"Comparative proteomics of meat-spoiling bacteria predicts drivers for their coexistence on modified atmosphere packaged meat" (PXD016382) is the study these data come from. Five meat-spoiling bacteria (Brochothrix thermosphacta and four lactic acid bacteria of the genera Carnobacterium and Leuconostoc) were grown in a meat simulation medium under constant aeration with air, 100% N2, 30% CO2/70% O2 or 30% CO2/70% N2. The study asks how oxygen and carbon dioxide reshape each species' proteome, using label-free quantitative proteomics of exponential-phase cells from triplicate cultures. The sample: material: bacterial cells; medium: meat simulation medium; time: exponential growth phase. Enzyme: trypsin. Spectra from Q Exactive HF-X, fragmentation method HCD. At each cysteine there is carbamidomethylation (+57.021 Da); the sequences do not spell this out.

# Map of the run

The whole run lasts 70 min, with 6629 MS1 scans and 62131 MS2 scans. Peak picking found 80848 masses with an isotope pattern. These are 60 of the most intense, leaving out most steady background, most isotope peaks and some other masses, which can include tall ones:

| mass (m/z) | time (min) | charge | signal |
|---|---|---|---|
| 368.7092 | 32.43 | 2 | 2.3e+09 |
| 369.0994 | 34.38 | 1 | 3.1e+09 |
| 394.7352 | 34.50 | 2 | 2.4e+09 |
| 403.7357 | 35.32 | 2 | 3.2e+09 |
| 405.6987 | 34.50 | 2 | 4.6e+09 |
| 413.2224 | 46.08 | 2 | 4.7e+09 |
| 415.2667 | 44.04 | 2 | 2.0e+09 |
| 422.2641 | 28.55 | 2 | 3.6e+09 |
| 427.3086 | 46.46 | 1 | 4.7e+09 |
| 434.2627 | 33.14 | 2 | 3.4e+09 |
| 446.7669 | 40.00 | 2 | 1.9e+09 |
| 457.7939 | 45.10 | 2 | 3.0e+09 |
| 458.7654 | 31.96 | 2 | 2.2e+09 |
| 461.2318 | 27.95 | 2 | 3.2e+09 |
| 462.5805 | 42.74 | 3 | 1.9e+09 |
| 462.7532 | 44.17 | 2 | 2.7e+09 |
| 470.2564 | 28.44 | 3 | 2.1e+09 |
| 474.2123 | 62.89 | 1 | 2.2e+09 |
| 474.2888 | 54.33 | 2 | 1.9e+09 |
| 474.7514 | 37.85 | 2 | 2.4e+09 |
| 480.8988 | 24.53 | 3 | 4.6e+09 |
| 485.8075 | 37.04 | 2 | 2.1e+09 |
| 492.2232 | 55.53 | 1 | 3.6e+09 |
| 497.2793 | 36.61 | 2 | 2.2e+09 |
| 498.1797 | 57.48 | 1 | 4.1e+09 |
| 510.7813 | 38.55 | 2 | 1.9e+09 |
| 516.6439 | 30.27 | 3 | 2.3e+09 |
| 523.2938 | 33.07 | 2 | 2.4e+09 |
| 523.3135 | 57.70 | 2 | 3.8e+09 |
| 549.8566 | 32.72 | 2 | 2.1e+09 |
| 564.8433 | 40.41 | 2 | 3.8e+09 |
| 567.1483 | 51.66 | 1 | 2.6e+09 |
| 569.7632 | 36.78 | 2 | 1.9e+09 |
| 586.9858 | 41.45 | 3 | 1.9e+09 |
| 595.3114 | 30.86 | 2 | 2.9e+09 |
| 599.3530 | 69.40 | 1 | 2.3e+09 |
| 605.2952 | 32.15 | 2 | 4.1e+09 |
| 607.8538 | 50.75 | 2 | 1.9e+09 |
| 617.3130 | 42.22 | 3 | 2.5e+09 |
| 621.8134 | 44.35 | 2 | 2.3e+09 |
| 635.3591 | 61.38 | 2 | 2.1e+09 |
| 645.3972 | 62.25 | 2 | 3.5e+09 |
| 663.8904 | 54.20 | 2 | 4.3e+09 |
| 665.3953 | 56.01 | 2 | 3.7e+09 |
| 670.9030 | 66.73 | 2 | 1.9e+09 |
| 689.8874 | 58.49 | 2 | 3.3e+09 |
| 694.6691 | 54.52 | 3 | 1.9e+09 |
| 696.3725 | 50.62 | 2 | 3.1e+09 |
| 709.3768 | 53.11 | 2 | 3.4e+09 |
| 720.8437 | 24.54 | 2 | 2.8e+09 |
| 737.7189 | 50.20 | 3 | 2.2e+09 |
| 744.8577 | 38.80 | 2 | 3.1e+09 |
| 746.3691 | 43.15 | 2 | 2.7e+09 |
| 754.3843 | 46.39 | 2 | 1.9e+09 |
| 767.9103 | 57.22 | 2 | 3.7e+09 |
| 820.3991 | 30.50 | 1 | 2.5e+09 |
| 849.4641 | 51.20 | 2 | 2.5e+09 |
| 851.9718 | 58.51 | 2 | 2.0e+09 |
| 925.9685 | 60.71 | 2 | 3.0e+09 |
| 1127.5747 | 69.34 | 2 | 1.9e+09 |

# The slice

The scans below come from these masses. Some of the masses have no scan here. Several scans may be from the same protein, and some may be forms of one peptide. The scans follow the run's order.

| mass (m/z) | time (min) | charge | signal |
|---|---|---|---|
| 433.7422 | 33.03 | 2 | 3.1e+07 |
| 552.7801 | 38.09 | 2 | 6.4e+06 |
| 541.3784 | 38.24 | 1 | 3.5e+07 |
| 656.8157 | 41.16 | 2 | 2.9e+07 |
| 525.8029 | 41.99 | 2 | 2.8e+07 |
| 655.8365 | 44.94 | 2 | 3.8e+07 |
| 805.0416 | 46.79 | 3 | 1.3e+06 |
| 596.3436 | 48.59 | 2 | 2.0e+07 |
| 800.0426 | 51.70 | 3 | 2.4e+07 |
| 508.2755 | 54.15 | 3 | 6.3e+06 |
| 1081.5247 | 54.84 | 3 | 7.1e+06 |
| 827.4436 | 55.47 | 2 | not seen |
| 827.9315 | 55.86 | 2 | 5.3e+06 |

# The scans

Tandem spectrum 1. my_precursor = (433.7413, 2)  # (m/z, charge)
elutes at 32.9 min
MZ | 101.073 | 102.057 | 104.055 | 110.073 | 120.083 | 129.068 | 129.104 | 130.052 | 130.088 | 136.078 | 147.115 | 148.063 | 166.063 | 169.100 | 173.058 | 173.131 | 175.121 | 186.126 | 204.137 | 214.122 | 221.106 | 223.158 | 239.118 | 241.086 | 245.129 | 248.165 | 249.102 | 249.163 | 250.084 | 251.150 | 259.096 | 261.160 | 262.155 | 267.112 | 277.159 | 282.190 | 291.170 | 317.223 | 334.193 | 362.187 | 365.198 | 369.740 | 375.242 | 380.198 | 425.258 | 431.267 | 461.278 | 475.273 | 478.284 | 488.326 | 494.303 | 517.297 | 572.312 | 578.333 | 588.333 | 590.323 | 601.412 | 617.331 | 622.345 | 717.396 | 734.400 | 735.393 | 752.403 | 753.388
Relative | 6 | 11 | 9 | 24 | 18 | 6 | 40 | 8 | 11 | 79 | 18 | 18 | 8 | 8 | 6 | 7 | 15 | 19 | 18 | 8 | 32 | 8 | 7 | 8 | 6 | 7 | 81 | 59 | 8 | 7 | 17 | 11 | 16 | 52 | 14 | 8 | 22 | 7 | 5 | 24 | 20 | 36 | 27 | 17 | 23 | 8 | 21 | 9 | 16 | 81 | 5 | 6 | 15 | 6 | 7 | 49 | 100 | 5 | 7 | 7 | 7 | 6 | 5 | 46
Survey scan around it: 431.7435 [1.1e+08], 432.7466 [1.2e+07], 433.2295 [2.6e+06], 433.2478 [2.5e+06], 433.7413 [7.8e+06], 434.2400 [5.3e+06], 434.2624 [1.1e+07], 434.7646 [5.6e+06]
Rank 1: IYEGLSGK
How sure: 0.99
Annotated peaks: y1 (147.115); y2 (204.137); y3 (291.170); y5 (461.278); y6 (590.323); y7 (753.388); b2 (277.159); y1-H2O (129.104); y1-NH3 (130.088); y2-H2O (186.126); y6-H2O (572.312); a2 (249.163); E immonium (102.057); Y immonium (136.078)
Looks chimeric with: EHILLSR (2+, m/z 434.26): y1 (175.121); y2 (262.155); b2 (267.112); y3 (375.242); b3 (380.198); y4 (488.326); y5 (601.412)

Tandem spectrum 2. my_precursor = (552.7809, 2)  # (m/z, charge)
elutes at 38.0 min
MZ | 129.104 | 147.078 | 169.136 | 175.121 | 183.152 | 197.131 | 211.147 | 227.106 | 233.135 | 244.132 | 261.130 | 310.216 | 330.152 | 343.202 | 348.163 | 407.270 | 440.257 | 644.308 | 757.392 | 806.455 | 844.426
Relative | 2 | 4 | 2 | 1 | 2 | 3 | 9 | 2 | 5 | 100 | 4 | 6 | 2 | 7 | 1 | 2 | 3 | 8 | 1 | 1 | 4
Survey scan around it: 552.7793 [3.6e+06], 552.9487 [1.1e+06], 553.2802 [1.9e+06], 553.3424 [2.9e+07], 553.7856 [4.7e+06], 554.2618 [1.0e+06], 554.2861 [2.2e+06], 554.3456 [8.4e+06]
Rank 1: M[Oxidation]LSIPEENR
How sure: 0.99
Annotated peaks: y1 (175.121); y5 (644.308); y6 (757.392); y7 (844.426); b2 (261.130); b3 (348.163); b2-CH4SO (197.131); b3-H2O (330.152); a2 (233.135)

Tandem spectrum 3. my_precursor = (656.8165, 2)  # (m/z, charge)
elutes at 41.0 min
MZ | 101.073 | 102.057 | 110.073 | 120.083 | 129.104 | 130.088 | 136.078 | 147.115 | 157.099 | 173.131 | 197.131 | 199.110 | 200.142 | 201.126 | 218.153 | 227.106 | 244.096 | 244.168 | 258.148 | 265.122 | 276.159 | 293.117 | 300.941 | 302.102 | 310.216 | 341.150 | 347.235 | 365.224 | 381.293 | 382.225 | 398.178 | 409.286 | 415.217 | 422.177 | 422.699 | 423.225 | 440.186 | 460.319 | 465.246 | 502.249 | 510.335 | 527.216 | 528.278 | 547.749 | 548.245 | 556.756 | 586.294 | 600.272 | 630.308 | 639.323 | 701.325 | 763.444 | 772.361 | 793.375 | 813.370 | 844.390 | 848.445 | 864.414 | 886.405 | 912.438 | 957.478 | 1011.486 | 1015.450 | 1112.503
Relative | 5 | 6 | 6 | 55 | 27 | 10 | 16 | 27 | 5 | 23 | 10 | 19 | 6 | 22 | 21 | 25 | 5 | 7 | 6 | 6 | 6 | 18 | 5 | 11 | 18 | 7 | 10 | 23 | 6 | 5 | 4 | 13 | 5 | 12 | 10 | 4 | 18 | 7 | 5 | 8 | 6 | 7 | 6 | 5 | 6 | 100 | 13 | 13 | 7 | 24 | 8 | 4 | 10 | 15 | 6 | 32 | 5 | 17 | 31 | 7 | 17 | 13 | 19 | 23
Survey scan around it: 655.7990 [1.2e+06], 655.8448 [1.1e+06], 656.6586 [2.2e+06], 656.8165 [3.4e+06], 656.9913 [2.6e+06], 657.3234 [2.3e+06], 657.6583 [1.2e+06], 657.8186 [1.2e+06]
Rank 1: ISPENADYFQ[Deamidated]K
How sure: 0.99
Annotated peaks: y1 (147.115); y2 (276.159); y3 (423.225); y4 (586.294); y5 (701.325); y6 (772.361); y7 (886.405); y8 (1015.450); y9 (1112.503); y9++ (556.756); y10++ (600.272); b2 (201.126); y1-H2O (129.104); y1-NH3 (130.088); y2-H2O (258.148); y9-H2O++ (547.749); y9-NH3++ (548.245); a2 (173.131); internal PE-CO (199.110); internal PE (227.106); internal EN (244.096); internal PEN (341.150); internal YFQ[Deamidated] (440.186); internal PENAD (527.216); E immonium (102.057); F immonium (120.083); Y immonium (136.078)

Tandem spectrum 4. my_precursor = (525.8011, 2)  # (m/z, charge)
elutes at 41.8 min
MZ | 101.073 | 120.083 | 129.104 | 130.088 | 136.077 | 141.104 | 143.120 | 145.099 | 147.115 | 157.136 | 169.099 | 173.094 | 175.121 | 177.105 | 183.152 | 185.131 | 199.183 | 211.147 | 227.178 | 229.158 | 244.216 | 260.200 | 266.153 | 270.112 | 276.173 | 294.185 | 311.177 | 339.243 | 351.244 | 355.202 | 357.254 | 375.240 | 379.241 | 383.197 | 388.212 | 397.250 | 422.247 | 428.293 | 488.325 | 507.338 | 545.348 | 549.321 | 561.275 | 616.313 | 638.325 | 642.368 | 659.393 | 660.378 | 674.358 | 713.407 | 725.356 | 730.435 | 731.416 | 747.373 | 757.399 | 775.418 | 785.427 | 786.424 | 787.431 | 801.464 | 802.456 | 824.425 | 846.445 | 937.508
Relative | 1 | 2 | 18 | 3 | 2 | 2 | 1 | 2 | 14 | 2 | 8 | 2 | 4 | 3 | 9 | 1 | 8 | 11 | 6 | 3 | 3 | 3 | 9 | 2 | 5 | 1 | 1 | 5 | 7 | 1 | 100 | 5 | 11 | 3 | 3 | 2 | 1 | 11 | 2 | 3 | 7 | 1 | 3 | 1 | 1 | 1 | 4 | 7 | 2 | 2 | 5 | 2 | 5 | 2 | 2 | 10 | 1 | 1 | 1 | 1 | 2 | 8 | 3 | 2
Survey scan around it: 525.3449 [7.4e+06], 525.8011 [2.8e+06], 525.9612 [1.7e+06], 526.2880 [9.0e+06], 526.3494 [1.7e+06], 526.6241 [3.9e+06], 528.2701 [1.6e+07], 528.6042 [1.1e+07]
Rank 1: ILVSSEGAFK
How sure: 0.99
Annotated peaks: y1 (147.115); y2 (294.185); y4 (422.247); y6 (638.325); y7 (725.356); y8 (824.425); y9 (937.508); b2 (227.178); y1-H2O (129.104); y1-NH3 (130.088); y2-H2O (276.173); a2 (199.183); F immonium (120.083)

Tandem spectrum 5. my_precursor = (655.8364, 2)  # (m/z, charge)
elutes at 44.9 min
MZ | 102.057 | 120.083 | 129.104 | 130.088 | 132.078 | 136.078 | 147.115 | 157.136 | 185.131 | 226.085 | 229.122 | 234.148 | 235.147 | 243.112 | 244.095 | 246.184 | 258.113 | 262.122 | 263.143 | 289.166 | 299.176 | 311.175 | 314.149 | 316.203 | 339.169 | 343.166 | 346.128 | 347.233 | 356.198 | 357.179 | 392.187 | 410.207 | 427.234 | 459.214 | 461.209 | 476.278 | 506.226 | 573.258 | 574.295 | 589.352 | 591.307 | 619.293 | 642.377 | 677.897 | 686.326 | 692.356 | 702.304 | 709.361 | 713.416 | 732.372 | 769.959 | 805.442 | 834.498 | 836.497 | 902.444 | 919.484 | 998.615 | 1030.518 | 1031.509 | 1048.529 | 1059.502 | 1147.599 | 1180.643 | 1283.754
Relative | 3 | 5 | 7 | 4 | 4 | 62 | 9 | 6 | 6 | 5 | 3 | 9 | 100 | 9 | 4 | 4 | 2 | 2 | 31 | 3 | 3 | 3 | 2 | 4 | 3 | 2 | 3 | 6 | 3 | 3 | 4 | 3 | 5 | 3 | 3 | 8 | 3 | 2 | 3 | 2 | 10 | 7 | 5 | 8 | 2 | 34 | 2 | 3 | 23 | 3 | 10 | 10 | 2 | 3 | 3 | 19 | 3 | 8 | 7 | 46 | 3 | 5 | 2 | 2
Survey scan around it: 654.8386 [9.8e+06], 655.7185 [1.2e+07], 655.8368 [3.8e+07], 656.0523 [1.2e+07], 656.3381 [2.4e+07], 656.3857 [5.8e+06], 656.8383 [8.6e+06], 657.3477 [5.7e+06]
Rank 1: YVENITDELSK
How sure: 0.99
Annotated peaks: y1 (147.115); y2 (234.148); y3 (347.233); y4 (476.278); y5 (591.307); y6 (692.356); y7 (805.442); y8 (919.484); y9 (1048.529); y10 (1147.599); b2 (263.143); b3 (392.187); b4 (506.226); y1-H2O (129.104); y1-NH3 (130.088); y9-H2O (1030.518); y9-NH3 (1031.509); a2 (235.147); internal EN-H2O (226.085); internal VE (229.122); internal EN (244.095); internal ENI-H2O (339.169); internal VEN (343.166); internal TDE (346.128); internal ENI (357.179); internal ITDE (459.214); E immonium (102.057); Y immonium (136.078)

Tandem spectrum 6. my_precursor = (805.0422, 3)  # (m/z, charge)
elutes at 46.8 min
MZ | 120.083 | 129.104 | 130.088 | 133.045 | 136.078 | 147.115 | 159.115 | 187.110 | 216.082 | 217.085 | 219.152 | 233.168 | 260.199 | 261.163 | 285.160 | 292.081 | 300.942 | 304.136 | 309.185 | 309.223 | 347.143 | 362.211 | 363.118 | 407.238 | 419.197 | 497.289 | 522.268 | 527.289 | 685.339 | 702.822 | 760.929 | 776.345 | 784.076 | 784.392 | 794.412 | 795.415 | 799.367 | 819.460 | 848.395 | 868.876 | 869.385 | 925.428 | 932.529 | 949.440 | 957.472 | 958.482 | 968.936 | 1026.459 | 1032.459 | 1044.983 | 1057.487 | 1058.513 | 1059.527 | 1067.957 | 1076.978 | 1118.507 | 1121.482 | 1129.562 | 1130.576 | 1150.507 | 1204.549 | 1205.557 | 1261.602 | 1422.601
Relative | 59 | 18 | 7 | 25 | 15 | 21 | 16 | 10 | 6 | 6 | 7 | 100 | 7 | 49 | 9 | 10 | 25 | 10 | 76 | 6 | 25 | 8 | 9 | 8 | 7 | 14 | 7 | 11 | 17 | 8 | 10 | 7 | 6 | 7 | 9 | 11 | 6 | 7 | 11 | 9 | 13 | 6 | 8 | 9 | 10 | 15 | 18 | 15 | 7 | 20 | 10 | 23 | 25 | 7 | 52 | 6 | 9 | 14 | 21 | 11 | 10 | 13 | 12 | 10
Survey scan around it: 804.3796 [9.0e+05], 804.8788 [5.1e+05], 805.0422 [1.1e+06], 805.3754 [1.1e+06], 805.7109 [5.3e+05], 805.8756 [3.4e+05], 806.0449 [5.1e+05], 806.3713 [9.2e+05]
Rank 1: IFTDSLADKGEDGDTYYDM[Oxidation]IK
How sure: 0.99
Annotated peaks: y1 (147.115); y2 (260.199); y3 (407.238); y4 (522.268); y5 (685.339); y6 (848.395); y7 (949.440); y9 (1121.482); y12 (1422.601); y15++ (868.876); y16++ (925.428); y17++ (968.936); y18++ (1026.459); y19++ (1076.978); y20++ (1150.507); b2 (261.163); b3 (362.211); y1-H2O (129.104); y1-NH3 (130.088); y6-CH4SO (784.392); y9-CH4SO (1057.487); y19-CH4SO++ (1044.983); y19-H2O++ (1067.957); y20-CH4SO++ (1118.507); a2 (233.168); precursor-NH3+++ (799.367); internal TD (217.085); F immonium (120.083); Y immonium (136.078); y15++ iso1 (869.385)

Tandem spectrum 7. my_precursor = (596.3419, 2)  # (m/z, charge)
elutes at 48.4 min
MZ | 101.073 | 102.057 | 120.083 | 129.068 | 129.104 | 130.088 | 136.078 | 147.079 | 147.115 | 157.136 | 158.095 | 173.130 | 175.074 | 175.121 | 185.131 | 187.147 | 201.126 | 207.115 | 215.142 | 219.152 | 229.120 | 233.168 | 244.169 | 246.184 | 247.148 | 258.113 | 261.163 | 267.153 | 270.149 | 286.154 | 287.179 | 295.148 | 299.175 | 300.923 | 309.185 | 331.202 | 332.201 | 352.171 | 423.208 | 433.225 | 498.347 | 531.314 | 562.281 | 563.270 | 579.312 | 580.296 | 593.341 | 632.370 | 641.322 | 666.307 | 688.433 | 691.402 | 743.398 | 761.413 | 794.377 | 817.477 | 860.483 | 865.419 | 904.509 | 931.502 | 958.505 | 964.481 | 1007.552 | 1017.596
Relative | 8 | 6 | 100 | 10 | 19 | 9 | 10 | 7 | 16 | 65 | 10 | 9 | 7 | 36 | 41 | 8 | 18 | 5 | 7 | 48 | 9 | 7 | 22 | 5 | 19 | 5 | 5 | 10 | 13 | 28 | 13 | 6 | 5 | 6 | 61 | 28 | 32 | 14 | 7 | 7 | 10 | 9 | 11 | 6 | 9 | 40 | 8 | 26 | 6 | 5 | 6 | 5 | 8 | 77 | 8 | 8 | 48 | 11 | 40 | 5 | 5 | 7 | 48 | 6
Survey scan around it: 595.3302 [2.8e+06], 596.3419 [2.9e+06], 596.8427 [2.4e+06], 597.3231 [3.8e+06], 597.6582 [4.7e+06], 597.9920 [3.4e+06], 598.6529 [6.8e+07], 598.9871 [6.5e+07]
Rank 1: ALFVETSISPK
How sure: 0.99
Annotated peaks: y1 (147.115); y2 (244.169); y3 (331.202); y6 (632.370); y7 (761.413); y8 (860.483); y9 (1007.552); b2 (185.131); b3 (332.201); y1-H2O (129.104); y1-NH3 (130.088); y7-H2O (743.398); a2 (157.136); internal SI-CO (173.130); internal SI (201.126); internal FV-CO (219.152); internal VE (229.120); internal LF-CO (233.168); internal FV (247.148); internal LF (261.163); E immonium (102.057); F immonium (120.083)

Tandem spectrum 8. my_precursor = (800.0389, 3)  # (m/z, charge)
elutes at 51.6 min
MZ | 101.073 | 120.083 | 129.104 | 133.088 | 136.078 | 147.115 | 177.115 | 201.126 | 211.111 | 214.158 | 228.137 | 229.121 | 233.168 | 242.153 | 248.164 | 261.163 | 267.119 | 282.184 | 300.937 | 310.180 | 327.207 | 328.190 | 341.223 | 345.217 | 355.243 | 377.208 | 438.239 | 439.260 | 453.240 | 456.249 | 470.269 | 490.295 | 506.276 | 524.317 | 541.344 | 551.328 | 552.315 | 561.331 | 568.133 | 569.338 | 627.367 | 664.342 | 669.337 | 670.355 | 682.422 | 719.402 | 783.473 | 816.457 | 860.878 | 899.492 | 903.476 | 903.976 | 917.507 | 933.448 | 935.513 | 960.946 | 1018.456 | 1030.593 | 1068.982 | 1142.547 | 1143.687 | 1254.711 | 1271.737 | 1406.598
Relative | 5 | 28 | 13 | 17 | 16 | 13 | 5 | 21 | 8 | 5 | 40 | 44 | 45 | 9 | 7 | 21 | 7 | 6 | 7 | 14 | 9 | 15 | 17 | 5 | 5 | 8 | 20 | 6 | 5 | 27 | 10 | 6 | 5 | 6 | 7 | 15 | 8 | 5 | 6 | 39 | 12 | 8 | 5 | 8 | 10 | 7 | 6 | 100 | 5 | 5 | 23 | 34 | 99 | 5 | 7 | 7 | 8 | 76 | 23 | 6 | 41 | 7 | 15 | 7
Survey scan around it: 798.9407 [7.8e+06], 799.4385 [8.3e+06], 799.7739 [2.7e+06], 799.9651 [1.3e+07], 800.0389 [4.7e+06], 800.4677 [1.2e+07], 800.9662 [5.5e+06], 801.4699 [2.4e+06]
Rank 1: IFTDSLADKGEDGDTYYDMIK via the M+1 peak
How sure: 0.90
Annotated peaks: y1 (147.115); y4 (506.276); y5 (669.337); y7 (933.448); y12 (1406.598); y15++ (860.878); y17++ (960.946); y18++ (1018.456); y19++ (1068.982); b2 (261.163); y1-H2O (129.104); a2 (233.168); F immonium (120.083); Y immonium (136.078)

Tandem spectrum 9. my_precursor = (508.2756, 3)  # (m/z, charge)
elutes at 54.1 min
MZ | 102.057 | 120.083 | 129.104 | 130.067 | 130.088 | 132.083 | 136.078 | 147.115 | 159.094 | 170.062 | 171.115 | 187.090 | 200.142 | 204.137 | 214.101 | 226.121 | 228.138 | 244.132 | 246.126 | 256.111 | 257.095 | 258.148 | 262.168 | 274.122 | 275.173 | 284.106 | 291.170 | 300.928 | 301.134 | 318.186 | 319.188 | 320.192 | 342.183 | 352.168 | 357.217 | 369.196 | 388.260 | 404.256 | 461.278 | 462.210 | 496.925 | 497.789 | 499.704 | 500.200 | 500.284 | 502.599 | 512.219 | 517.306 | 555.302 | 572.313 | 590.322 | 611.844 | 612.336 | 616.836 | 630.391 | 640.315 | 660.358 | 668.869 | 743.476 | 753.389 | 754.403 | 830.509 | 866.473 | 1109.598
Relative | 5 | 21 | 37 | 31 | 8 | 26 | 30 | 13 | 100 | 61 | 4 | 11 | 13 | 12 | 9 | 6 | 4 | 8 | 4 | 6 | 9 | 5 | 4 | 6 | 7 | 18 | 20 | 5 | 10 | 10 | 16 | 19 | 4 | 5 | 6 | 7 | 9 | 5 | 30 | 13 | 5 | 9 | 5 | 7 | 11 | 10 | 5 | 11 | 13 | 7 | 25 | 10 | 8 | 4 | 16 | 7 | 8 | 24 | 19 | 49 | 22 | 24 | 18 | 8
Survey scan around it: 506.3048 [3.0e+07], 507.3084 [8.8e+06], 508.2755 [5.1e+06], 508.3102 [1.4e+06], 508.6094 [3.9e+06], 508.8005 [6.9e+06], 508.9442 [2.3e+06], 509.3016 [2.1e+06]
Relative to scan 1, the neutral mass is about 656.34 Da heavier. Recurring here: scan 1's y1, y2, y3, y5, y6 and y7.
Rank 1: WNIDKIYEGLSGK
How sure: 0.99
Annotated peaks: y1 (147.115); y2 (204.137); y3 (291.170); y4 (404.256); y5 (461.278); y6 (590.322); y7 (753.389); y8 (866.473); y9++ (497.789); y10 (1109.598); y10++ (555.302); y11++ (611.844); y12++ (668.869); b2 (301.134); y1-H2O (129.104); y1-NH3 (130.088); y6-H2O (572.313); y12-NH3++ (660.358); b2-NH3 (284.106); b4-NH3 (512.219); b5-NH3 (640.315); precursor-NH3+++ (502.599); internal GL (171.115); internal NI-CO (200.142); internal NI (228.138); internal DK (244.132); internal GLS (258.148); internal IDK (357.217); E immonium (102.057); Y immonium (136.078); W immonium (159.094)
Looks chimeric with: WSLLELQK (2+, m/z 508.80): b2 (274.122); y2 (275.173); y3 (388.260); y4 (517.306); y5 (630.391); y6 (743.476); y7 (830.509)

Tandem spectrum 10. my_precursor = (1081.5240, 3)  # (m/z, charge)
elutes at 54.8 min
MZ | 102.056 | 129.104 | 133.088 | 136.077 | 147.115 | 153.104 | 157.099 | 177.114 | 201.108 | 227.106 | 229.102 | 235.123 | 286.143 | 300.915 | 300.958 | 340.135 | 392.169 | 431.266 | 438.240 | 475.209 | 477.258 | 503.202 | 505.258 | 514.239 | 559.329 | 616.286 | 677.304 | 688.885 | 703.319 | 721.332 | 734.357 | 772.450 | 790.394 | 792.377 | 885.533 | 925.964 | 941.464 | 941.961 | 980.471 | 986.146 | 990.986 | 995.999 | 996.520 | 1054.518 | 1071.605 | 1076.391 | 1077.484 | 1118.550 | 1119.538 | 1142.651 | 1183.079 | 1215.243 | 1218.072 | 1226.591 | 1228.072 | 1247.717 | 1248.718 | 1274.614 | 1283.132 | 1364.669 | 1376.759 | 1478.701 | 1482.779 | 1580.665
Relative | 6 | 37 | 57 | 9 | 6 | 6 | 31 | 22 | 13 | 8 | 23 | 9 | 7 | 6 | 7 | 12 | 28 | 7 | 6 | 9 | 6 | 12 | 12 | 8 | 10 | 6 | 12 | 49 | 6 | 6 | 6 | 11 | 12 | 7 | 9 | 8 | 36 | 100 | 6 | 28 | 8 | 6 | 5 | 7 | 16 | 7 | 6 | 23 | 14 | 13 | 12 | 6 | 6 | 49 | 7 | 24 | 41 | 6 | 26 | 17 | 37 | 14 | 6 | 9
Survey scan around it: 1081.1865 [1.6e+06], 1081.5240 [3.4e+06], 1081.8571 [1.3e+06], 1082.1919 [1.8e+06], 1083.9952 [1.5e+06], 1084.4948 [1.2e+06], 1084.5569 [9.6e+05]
Rank 1: GVEPMYLSEAGQETEEDPHAWLNVQNGIK via the M+1 peak
How sure: 0.99
Annotated peaks: y1 (147.115); y4 (431.266); y5 (559.329); y7 (772.450); y8 (885.533); y9 (1071.605); y10 (1142.651); y12 (1376.759); y12++ (688.885); y16++ (925.964); y18++ (1054.518); y20++ (1118.550); y21++ (1183.079); y22++ (1226.591); y23++ (1283.132); y24++ (1364.669); y26++ (1478.701); y26+++ (986.146); b2 (157.099); b3 (286.143); b5 (514.239); b6 (677.304); b7 (790.394); y22-NH3++ (1218.072); y23-NH3++ (1274.614); a2 (129.104); internal PM-CO (201.108); internal EP (227.106); internal PM (229.102); internal PH (235.123); internal PMY (392.169); internal PMYL (505.258); internal PMYLSE (721.332); E immonium (102.056); Y immonium (136.077)

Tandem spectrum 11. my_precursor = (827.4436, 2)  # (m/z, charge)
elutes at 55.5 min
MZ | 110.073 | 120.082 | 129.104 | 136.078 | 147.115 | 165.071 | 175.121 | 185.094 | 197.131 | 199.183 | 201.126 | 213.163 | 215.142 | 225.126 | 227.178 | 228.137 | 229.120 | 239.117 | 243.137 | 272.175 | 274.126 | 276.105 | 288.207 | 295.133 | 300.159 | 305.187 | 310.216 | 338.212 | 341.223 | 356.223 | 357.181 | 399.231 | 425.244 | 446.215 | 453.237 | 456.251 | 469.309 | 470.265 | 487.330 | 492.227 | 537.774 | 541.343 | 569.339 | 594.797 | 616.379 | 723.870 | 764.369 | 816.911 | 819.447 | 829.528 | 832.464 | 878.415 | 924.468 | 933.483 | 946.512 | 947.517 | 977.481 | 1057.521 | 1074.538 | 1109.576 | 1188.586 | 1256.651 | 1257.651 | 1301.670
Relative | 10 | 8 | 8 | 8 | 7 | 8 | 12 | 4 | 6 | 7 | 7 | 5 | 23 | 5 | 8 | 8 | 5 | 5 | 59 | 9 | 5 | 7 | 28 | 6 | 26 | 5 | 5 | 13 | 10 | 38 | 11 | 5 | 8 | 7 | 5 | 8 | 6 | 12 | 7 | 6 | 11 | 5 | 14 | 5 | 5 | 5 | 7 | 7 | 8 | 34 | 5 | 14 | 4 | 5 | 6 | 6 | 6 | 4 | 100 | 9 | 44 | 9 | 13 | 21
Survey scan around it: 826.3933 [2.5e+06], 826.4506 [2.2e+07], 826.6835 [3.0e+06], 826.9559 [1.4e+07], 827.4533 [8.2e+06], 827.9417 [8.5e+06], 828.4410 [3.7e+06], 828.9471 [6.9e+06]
Rank 1: ADIVFYNGLNLETGK
How sure: 0.50
Annotated peaks: y1 (147.115); y3 (305.187); b3 (300.159); b4 (399.231); y1-H2O (129.104); F immonium (120.082); Y immonium (136.078)

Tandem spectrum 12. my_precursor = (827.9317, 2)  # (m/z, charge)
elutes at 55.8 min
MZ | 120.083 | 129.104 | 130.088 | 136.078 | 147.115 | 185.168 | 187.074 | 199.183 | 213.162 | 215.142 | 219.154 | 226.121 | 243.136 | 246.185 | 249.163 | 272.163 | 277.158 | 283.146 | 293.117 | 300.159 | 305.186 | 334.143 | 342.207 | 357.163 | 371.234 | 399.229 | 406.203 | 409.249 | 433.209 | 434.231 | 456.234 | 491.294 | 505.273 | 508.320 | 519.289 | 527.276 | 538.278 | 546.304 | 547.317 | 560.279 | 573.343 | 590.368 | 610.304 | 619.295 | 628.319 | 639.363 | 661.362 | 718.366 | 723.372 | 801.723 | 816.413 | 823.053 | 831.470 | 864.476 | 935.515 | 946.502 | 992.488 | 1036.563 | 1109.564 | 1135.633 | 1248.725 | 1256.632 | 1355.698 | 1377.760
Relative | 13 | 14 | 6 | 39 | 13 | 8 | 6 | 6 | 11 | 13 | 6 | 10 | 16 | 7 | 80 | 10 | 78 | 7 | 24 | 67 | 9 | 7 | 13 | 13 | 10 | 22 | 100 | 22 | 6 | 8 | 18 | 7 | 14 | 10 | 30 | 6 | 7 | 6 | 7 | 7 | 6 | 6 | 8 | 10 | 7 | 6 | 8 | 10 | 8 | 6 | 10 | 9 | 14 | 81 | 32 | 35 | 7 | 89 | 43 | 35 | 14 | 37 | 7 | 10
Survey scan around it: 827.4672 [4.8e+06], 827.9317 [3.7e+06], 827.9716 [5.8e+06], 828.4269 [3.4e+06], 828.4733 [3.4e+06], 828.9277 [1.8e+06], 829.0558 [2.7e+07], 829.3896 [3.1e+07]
Rank 1: ADIVFYN[Deamidated]GLNLETGK
How sure: 0.99
Annotated peaks: y1 (147.115); y3 (305.186); y4 (434.231); y5 (547.317); y6 (661.362); y8 (831.470); y9 (946.502); y10 (1109.564); y11 (1256.632); y12 (1355.698); b2 (187.074); b3 (300.159); b4 (399.229); b5 (546.304); y1-H2O (129.104); y1-NH3 (130.088); a3 (272.163); a4 (371.234); F immonium (120.083); Y immonium (136.078)

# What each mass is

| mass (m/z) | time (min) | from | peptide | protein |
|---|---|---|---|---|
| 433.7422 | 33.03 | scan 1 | IYEGLSGK | Metal ABC transporter substrate-binding protein (A0AAW9JX80) |
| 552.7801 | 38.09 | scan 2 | M[Oxidation]LSIPEENR | Metal ABC transporter substrate-binding protein (A0AAW9JX80) |
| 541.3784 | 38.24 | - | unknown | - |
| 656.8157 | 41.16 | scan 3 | ISPENADYFQ[Deamidated]K | Metal ABC transporter substrate-binding protein (A0AAW9JX80) |
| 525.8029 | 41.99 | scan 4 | ILVSSEGAFK | Metal ABC transporter substrate-binding protein (A0AAW9JX80) |
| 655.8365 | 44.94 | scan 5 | YVENITDELSK | Metal ABC transporter substrate-binding protein (A0AAW9JX80) |
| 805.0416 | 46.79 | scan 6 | IFTDSLADKGEDGDTYYDM[Oxidation]IK | Metal ABC transporter substrate-binding protein (A0AAW9JX80) |
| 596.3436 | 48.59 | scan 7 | ALFVETSISPK | Metal ABC transporter substrate-binding protein (A0AAW9JX80) |
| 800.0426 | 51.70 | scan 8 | IFTDSLADKGEDGDTYYDMIK via the M+1 peak | Metal ABC transporter substrate-binding protein (A0AAW9JX80) |
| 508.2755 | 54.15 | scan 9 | WNIDKIYEGLSGK | Metal ABC transporter substrate-binding protein (A0AAW9JX80) |
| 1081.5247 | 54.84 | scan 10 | GVEPMYLSEAGQETEEDPHAWLNVQNGIK via the M+1 peak | Metal ABC transporter substrate-binding protein (A0AAW9JX80) |
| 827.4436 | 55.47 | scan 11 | ADIVFYNGLNLETGK (uncertain) | Metal ABC transporter substrate-binding protein (A0AAW9JX80), if the peptide is right |
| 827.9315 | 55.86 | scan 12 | ADIVFYN[Deamidated]GLNLETGK | Metal ABC transporter substrate-binding protein (A0AAW9JX80) |

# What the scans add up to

- Scans 1, 2, 3, 4, 5, 6, 7, 8, 9, 10 and 12: 10 peptides of Metal ABC transporter substrate-binding protein (RAK27_11210, A0AAW9JX80). These scans cover residues 88-102, 124-174, 194-212, 253-263 and 280-313 of its 315 residues. Scan 11 may belong here too.